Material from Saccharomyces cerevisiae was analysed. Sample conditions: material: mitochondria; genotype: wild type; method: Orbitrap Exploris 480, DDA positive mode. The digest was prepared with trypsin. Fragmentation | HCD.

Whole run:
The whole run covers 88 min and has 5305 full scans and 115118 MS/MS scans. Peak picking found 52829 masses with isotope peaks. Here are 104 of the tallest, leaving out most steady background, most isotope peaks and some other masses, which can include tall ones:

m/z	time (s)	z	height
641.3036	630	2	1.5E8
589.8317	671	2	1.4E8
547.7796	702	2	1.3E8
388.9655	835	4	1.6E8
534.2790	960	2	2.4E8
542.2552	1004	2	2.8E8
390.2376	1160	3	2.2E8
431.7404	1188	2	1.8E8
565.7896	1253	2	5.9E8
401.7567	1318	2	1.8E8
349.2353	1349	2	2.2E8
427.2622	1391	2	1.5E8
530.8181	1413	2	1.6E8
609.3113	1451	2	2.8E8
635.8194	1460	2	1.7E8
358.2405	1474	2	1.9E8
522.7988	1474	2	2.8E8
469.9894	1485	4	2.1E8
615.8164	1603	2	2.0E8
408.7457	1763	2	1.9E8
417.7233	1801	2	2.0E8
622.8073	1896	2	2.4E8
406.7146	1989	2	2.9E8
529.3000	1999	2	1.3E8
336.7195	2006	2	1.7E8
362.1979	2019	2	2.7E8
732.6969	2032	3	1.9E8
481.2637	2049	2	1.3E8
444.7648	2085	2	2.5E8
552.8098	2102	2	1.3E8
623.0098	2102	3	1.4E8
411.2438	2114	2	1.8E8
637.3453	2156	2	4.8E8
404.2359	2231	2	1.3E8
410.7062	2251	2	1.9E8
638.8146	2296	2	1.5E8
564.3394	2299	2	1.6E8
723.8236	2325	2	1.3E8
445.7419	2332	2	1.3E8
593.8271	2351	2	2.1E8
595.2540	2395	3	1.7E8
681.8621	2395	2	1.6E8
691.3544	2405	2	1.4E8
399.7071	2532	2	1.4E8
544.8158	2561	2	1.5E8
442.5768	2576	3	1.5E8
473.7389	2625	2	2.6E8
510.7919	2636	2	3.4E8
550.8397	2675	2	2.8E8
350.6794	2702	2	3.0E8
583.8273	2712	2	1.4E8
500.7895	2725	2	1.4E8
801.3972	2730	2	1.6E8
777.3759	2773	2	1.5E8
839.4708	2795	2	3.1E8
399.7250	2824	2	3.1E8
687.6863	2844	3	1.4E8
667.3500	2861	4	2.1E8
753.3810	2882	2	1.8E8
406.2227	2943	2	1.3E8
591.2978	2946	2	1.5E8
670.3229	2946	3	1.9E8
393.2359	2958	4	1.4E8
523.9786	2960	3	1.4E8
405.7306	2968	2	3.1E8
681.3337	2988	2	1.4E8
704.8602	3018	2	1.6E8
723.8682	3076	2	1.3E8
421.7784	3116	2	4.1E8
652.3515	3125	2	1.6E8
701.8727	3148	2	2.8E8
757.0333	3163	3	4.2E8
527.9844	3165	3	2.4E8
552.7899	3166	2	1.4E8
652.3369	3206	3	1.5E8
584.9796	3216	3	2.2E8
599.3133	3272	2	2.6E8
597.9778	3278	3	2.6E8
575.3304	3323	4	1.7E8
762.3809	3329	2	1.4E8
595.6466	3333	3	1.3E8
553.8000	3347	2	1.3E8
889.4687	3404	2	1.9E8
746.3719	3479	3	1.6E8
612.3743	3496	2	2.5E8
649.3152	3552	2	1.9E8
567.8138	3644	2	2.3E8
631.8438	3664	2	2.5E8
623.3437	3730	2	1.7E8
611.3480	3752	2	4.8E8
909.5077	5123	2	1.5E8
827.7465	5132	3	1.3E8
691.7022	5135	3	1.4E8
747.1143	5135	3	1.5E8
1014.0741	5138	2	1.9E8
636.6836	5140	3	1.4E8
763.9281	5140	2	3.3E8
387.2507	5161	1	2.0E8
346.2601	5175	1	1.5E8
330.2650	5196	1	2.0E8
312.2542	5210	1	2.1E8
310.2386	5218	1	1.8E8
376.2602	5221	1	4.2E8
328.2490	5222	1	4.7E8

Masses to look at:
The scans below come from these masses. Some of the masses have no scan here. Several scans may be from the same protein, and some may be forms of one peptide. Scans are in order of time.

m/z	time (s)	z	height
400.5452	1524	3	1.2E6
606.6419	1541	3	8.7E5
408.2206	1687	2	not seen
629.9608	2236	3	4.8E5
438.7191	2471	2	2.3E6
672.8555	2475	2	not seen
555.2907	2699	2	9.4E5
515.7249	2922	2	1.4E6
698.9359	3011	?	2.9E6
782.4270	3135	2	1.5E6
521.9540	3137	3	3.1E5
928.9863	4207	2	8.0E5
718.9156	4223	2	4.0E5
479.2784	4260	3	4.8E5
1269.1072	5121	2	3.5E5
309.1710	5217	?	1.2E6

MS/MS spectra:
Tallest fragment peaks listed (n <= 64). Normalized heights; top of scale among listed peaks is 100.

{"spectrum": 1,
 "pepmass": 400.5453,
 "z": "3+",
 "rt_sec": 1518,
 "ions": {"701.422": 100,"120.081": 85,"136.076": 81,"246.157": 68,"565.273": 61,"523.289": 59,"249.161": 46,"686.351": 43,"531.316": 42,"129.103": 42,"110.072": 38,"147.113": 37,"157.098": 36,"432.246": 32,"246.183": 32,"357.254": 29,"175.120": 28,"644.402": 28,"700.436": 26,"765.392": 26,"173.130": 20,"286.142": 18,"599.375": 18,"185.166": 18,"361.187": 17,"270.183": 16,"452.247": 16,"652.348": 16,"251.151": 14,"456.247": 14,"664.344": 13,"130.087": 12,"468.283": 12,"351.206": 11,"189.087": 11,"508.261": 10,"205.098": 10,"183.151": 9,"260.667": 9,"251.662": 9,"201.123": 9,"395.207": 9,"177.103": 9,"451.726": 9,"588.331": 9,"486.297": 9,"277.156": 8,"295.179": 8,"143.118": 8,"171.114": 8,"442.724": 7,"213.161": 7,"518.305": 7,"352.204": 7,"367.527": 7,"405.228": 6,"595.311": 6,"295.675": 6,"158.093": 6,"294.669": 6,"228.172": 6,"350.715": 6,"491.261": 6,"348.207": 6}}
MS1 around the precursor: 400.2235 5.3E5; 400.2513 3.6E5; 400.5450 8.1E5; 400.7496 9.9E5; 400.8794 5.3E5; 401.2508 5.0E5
Plausible peptides:
1. SPLHTVGFDAR (prob. 0.99)
Explained peaks: y1+ at 175.12, y2+ at 246.16, y3+ at 361.19, y4+ at 508.26, y5+ at 565.27, y6+ at 664.34, y7+ at 765.39, y8++ at 451.73, y1-NH3+ at 158.09, y8-H2O++ at 442.72, a2+ at 157.10, a3+ at 270.18, PLH internal at 348.21, HTVG internal at 395.21, Imm-H at 110.07, Imm-F at 120.08

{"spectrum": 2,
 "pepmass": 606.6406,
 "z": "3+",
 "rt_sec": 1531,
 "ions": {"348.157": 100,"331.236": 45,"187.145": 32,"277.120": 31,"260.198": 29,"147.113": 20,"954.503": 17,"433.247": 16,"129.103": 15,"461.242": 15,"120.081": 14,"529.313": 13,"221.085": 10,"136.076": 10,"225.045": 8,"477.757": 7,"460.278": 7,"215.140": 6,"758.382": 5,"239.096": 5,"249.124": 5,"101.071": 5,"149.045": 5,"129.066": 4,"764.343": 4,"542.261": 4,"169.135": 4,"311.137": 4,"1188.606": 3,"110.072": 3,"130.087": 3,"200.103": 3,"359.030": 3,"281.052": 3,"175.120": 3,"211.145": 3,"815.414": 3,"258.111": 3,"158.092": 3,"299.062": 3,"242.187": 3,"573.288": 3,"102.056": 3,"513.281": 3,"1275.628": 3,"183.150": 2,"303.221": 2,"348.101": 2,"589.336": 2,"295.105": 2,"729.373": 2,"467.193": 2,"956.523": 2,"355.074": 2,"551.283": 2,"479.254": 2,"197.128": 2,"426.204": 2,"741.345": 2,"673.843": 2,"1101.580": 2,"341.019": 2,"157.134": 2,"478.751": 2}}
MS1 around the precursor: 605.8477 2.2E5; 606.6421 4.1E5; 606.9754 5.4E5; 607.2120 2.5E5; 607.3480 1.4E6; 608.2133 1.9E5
Plausible peptides:
1. TIEQASSFPVNDPERK (prob. 0.99)
Explained peaks: y1+ at 147.11, y4+ at 529.31, y6+ at 758.38, y8+ at 954.50, y8++ at 477.76, y9+ at 1101.58, y10+ at 1188.61, y11+ at 1275.63, y12++ at 673.84, b2+ at 215.14, y1-H2O+ at 129.10, y1-NH3+ at 130.09, b2-H2O+ at 197.13, a2+ at 187.15, Imm-Q at 101.07, Imm-E at 102.06, Imm-F at 120.08

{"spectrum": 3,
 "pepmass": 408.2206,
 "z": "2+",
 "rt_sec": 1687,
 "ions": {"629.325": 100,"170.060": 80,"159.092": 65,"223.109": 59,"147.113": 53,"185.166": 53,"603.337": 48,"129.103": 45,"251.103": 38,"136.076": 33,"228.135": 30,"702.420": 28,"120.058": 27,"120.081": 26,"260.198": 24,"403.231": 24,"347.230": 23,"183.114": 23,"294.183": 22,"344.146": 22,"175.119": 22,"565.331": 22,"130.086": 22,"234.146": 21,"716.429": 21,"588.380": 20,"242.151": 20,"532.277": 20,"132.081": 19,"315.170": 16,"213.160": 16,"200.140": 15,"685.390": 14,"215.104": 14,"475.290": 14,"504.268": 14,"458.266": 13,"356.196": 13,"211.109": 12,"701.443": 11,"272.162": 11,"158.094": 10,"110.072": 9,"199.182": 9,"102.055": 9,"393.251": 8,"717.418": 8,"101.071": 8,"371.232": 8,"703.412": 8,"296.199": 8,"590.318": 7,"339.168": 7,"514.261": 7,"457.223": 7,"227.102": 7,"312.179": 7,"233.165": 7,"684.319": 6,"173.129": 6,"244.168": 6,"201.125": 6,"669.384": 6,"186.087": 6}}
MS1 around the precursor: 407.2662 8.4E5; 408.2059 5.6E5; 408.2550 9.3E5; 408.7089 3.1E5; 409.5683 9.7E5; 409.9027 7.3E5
Plausible peptides:
1. SYTAVFK (prob. 0.90)
Explained peaks: y1+ at 147.11, y2+ at 294.18, y3+ at 393.25, y5+ at 565.33, b2+ at 251.10, y1-H2O+ at 129.10, y1-NH3+ at 130.09, a2+ at 223.11, TAV internal at 272.16, Imm-F at 120.08, Imm-Y at 136.08

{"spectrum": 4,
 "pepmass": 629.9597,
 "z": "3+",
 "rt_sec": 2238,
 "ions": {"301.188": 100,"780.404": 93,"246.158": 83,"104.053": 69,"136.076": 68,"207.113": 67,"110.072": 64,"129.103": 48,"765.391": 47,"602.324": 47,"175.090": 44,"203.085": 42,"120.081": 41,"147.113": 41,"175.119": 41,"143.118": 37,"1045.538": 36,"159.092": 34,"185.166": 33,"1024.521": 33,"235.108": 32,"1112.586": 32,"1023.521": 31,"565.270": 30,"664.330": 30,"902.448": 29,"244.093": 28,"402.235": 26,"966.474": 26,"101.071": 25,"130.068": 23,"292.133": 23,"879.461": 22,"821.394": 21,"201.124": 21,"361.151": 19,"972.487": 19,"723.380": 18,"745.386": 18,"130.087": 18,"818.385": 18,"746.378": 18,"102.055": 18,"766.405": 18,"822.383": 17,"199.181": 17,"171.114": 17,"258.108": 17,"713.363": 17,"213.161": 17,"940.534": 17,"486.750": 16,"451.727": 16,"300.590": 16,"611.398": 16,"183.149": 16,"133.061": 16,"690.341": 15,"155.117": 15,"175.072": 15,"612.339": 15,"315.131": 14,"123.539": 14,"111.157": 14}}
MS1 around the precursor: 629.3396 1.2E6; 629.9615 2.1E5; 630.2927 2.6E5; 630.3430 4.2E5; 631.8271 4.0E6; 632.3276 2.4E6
Relative to scan 1, this peptide measures about 688.24 Da heavier. The peaks in common include scan 1's y1+, y2+, y5+, y7+ and y8++.
Plausible peptides:
1. MADQENSPLHTVGFDAR (prob. 0.99)
Explained peaks: y1+ at 175.12, y2+ at 246.16, y5+ at 565.27, y7+ at 765.39, y8+ at 902.45, y8++ at 451.73, y10+ at 1112.59, b2+ at 203.09, a2+ at 175.09, ADQ internal at 315.13, Imm-Q at 101.07, Imm-E at 102.06, Imm-M at 104.05, Imm-H at 110.07, Imm-F at 120.08

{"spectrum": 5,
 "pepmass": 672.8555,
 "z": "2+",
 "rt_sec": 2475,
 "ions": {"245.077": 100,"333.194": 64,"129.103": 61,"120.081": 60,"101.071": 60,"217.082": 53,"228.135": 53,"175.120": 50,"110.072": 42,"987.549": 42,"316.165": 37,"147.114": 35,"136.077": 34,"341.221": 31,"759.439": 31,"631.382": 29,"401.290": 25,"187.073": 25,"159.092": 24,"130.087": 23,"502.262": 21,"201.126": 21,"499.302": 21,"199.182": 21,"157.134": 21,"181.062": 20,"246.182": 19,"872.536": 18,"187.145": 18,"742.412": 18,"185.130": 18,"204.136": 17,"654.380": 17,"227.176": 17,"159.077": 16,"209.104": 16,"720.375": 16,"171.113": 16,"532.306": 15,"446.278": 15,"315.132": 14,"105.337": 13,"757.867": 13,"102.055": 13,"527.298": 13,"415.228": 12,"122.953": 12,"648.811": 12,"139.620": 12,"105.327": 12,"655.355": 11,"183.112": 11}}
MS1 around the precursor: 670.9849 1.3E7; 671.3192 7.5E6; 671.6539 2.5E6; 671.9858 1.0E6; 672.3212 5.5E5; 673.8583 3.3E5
Plausible peptides:
1. DEIDLQVNTAVK (prob. 0.99)
Explained peaks: y1+ at 147.11, y2+ at 246.18, y5+ at 532.31, y6+ at 631.38, y7+ at 759.44, y8+ at 872.54, y9+ at 987.55, b2+ at 245.08, y1-H2O+ at 129.10, y1-NH3+ at 130.09, y7-NH3+ at 742.41, a2+ at 217.08, LQV internal at 341.22, Imm-Q at 101.07, Imm-E at 102.06

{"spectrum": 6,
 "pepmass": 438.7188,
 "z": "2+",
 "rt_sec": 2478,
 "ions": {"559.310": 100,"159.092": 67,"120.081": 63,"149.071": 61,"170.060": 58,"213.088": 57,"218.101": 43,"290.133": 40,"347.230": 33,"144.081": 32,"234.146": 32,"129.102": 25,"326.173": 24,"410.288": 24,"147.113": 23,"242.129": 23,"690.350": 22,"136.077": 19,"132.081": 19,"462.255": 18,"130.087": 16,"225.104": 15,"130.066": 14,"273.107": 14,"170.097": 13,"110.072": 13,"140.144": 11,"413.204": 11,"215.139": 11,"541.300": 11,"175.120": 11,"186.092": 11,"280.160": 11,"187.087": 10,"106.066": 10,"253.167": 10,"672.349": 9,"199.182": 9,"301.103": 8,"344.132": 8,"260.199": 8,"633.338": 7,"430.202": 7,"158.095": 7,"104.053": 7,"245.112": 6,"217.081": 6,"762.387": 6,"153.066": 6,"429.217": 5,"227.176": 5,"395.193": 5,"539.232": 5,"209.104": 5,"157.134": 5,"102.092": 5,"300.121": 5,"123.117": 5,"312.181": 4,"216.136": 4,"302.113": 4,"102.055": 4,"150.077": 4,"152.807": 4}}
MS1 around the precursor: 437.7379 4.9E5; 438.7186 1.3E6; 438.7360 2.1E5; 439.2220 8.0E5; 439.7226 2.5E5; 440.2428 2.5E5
Plausible peptides:
1. WMPDLSK (prob. 0.99)
Explained peaks: y1+ at 147.11, y2+ at 234.15, y3+ at 347.23, y4+ at 462.26, y5+ at 559.31, y5++ at 280.16, y6+ at 690.35, y1-H2O+ at 129.10, y1-NH3+ at 130.09, y2-H2O+ at 216.14, y5-H2O+ at 541.30, b2-H2O+ at 300.12, a2+ at 290.13, parent-NH3++ at 430.20, PDL internal at 326.17, PDLS internal at 413.20, Imm-M at 104.05, Imm-W at 159.09

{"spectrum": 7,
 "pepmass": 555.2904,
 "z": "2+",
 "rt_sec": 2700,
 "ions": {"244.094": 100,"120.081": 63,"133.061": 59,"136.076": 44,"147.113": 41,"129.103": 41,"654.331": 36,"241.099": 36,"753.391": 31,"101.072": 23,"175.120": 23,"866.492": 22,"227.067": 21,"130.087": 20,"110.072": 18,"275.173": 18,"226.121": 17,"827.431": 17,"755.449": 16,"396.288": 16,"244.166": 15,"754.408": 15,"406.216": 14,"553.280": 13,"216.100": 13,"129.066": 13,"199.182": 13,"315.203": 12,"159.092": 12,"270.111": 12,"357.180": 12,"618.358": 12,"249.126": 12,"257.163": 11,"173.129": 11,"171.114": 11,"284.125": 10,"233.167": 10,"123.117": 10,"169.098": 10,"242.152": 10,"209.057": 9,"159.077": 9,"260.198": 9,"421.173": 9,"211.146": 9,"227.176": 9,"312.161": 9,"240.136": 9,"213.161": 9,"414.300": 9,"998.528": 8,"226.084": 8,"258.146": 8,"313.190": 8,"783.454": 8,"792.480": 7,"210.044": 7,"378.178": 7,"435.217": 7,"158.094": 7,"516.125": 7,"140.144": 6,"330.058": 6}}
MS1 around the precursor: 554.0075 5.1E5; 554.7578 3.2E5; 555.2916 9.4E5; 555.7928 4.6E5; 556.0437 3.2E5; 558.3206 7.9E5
Plausible peptides:
1. DQIVTFMQK (prob. 0.99)
Explained peaks: y1+ at 147.11, y2+ at 275.17, y3+ at 406.22, y4+ at 553.28, y5+ at 654.33, y6+ at 753.39, y7+ at 866.49, b2+ at 244.09, b3+ at 357.18, y1-H2O+ at 129.10, y1-NH3+ at 130.09, y2-H2O+ at 257.16, y2-NH3+ at 258.15, b2-H2O+ at 226.08, b2-NH3+ at 227.07, a2+ at 216.10, Imm-Q at 101.07, Imm-F at 120.08

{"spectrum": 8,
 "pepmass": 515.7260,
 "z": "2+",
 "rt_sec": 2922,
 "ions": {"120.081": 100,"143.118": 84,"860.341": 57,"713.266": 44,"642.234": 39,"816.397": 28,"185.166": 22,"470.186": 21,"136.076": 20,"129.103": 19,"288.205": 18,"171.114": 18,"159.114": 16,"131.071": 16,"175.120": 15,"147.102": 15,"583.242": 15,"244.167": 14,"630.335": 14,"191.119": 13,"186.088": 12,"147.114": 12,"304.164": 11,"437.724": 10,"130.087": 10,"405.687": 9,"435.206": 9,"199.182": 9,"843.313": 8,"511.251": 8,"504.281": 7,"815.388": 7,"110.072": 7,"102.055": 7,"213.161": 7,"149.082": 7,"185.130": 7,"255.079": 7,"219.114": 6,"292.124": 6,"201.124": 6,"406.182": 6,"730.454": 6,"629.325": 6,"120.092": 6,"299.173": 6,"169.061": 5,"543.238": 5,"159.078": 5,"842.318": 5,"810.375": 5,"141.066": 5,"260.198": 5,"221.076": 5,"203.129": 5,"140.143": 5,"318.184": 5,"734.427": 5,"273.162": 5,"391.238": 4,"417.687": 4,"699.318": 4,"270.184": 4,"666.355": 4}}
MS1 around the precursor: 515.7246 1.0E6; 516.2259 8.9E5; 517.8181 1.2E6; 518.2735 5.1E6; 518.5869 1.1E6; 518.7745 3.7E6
Plausible peptides:
1. GIFAGDINSD and a sodium ion in place of a proton (+21.982 Da), position not fixed by the fragments (prob. 0.90)
Explained peaks: y2+ at 221.08, y6+ at 642.23, y7+ at 713.27, y8+ at 860.34, b2+ at 171.11, b3+ at 318.18, b6+ at 583.24, b8+ at 810.38, y8-H2O+ at 842.32, y8-NH3+ at 843.31, a2+ at 143.12, FA-CO internal at 191.12, FA internal at 219.11, Imm-F at 120.08

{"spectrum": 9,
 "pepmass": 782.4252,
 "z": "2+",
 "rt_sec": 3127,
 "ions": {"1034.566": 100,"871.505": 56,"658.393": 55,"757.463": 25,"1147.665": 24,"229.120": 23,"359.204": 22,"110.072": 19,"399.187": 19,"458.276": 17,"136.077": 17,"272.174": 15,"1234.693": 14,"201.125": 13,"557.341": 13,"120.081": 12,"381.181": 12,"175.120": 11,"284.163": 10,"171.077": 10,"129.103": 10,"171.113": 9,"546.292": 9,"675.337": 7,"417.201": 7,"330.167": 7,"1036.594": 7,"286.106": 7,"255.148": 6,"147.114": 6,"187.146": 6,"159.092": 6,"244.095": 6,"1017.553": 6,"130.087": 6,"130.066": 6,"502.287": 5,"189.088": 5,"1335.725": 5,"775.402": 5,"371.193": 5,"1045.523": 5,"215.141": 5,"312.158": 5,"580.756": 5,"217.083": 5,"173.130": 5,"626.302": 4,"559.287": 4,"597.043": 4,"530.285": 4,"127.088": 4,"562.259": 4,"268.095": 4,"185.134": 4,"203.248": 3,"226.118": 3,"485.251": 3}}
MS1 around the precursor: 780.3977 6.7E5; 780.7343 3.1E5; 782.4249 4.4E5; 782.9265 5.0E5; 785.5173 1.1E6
Plausible peptides:
1. LDTSLYNVTVVSPR (prob. 0.99)
Explained peaks: y1+ at 175.12, y2+ at 272.17, y3+ at 359.20, y4+ at 458.28, y5+ at 557.34, y6+ at 658.39, y7+ at 757.46, y8+ at 871.51, y9+ at 1034.57, y10+ at 1147.67, y11+ at 1234.69, y12+ at 1335.73, b2+ at 229.12, b3+ at 330.17, b4+ at 417.20, b5+ at 530.29, y2-NH3+ at 255.15, y9-NH3+ at 1017.55, b3-H2O+ at 312.16, b4-H2O+ at 399.19, b6-H2O+ at 675.34, a2+ at 201.13, a5+ at 502.29, TS-H2O internal at 171.08, TS internal at 189.09, DT internal at 217.08, VSP internal at 284.16, Imm-Y at 136.08

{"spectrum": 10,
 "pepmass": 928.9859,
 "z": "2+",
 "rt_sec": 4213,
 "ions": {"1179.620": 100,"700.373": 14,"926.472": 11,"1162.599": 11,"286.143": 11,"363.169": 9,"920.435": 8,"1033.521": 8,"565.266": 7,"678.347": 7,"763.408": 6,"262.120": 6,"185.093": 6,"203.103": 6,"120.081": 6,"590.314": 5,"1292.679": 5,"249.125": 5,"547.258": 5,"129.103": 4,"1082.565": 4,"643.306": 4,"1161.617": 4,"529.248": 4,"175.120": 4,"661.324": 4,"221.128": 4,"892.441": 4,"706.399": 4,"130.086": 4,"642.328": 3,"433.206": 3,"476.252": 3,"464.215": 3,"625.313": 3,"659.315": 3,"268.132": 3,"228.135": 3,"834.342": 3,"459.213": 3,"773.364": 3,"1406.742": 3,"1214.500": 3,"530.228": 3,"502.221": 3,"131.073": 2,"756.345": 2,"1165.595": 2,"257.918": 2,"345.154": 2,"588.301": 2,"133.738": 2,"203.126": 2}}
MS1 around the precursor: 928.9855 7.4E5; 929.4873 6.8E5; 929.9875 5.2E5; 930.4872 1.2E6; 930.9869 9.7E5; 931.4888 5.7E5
Plausible peptides:
1. TTTFNIPGVYGNANFLK (prob. 0.99)
Explained peaks: y6+ at 706.40, y7+ at 763.41, y8+ at 926.47, y10+ at 1082.57, y11+ at 1179.62, y11++ at 590.31, y13+ at 1406.74, b2+ at 203.10, b5+ at 565.27, b6+ at 678.35, y1-H2O+ at 129.10, y1-NH3+ at 130.09, y11-NH3+ at 1162.60, b2-H2O+ at 185.09, b3-H2O+ at 286.14, b4-H2O+ at 433.21, b5-H2O+ at 547.26, b6-NH3+ at 661.32, TF-CO internal at 221.13, NI internal at 228.14, TF internal at 249.13, FN internal at 262.12, TFN-H2O internal at 345.15, TFN internal at 363.17, TTFN internal at 464.22, TFNI internal at 476.25, Imm-F at 120.08

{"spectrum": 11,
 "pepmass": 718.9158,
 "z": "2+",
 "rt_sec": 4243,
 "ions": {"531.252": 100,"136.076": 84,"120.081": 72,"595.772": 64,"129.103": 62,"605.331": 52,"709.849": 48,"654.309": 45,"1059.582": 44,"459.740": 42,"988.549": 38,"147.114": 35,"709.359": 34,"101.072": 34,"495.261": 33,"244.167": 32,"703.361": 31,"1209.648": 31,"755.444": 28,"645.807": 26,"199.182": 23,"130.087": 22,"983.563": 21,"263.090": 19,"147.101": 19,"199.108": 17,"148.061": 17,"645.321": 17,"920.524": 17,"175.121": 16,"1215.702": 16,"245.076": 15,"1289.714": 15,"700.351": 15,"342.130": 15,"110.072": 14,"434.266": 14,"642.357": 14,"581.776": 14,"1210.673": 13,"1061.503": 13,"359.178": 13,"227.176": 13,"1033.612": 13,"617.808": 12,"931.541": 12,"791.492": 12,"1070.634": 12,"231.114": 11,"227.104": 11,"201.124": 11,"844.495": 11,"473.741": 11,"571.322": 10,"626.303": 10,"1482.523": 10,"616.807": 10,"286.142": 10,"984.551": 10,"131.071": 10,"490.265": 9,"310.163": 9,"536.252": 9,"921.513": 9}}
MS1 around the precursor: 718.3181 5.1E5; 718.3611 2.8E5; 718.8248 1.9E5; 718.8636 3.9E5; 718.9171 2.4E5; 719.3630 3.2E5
Plausible peptides:
1. LLPEDILAHLSSK as its M+1 isotope (prob. 0.99)
Explained peaks: y1+ at 147.11, y4+ at 434.27, y5+ at 571.32, y6+ at 642.36, y7+ at 755.44, y9+ at 983.56, y11+ at 1209.65, y11++ at 605.33, b2+ at 227.18, b12+ at 1289.71, y1-H2O+ at 129.10, y1-NH3+ at 130.09, b9-H2O+ at 984.55, a2+ at 199.18, Imm-H at 110.07

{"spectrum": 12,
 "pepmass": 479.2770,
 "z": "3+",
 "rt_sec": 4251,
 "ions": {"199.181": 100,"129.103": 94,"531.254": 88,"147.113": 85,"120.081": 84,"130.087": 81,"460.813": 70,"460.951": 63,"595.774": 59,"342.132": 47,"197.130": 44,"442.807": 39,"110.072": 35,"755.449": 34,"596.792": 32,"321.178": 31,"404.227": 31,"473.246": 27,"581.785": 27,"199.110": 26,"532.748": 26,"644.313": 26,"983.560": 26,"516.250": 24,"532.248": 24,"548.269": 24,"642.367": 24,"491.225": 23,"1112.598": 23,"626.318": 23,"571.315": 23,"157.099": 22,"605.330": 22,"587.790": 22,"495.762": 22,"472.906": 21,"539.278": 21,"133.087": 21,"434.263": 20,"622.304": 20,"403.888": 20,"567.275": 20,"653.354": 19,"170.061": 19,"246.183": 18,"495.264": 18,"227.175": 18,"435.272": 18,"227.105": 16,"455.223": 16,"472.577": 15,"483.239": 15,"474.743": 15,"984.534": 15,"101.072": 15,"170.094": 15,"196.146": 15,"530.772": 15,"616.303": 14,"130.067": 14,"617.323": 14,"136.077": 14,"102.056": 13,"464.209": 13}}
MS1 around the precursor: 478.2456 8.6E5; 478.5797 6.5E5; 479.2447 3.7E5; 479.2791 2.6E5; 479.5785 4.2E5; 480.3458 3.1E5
Plausible peptides:
1. LLPEDILAHLSSK (prob. 0.99)
Explained peaks: y1+ at 147.11, y3+ at 321.18, y4+ at 434.26, y5+ at 571.32, y6+ at 642.37, y7+ at 755.45, y9+ at 983.56, y10+ at 1112.60, y11++ at 605.33, y11+++ at 403.89, b2+ at 227.18, y1-H2O+ at 129.10, y1-NH3+ at 130.09, y12-NH3++ at 653.35, a2+ at 199.18, PED internal at 342.13, ILAH internal at 435.27, Imm-E at 102.06, Imm-H at 110.07

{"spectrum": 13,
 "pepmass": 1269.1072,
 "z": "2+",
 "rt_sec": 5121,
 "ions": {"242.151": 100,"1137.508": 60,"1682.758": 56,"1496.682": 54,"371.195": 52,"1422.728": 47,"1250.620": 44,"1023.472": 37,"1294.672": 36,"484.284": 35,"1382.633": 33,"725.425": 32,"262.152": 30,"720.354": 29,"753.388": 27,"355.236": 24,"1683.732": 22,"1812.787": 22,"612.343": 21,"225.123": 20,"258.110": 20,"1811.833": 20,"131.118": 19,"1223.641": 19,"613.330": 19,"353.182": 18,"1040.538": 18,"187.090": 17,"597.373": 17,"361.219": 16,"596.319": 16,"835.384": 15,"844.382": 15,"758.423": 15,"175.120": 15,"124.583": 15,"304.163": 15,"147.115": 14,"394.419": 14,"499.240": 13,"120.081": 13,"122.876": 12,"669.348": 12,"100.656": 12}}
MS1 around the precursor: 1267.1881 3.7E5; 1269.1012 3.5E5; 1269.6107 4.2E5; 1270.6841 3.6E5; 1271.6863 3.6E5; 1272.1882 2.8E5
Plausible peptides:
1. LQIEQLEWDMLNSTDETEVSR as its M+1 isotope (prob. 0.99)
Explained peaks: y1+ at 175.12, y2+ at 262.15, y3+ at 361.22, y6+ at 720.35, y7+ at 835.38, y9+ at 1023.47, y10+ at 1137.51, y13+ at 1496.68, y14+ at 1682.76, b2+ at 242.15, b3+ at 355.24, b4+ at 484.28, b5+ at 612.34, b6+ at 725.43, b8+ at 1040.54, b2-NH3+ at 225.12, EQ internal at 258.11, QIE-H2O internal at 353.18, QIE internal at 371.20

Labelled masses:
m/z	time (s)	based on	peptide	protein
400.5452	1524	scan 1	SPLHTVGFDAR	COX12
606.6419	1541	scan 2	TIEQASSFPVNDPERK	NDE2
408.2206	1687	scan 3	SYTAVFK	NDE2
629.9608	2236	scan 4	MADQENSPLHTVGFDAR	COX12
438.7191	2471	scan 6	WMPDLSK	NDE2
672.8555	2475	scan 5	DEIDLQVNTAVK	NDE2
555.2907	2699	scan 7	DQIVTFMQK	MSS1
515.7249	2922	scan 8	GIFAGDINSD + a sodium ion in place of a proton (+21.982 Da) (site open)	COX12
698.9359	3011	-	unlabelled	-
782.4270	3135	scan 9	LDTSLYNVTVVSPR	NDE2
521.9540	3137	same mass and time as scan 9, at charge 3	LDTSLYNVTVVSPR	NDE2
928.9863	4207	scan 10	TTTFNIPGVYGNANFLK	NDE2
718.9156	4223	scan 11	LLPEDILAHLSSK as its M+1 isotope	MSS1
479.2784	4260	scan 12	LLPEDILAHLSSK	MSS1
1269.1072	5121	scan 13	LQIEQLEWDMLNSTDETEVSR as its M+1 isotope	NDE2
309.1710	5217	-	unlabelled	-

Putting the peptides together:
- Scans 1, 4 and 8: 3 peptides of Cytochrome c oxidase subunit 12, mitochondrial (COX12, Q01519). These scans cover residues 1-17 and 74-83 of its 83 residues.
- Scans 2, 3, 5, 6, 9, 10 and 13: 7 peptides of External NADH-ubiquinone oxidoreductase 2, mitochondrial (NDE2, Q07500). These scans cover residues 44-50, 116-129, 211-227, 242-257, 289-295, 327-338 and 439-459 of its 545 residues.
- Scans 7, 11 and 12: 2 peptides of tRNA modification GTPase MSS1, mitochondrial (MSS1, P32559). These scans cover residues 256-264 and 370-382 of its 526 residues.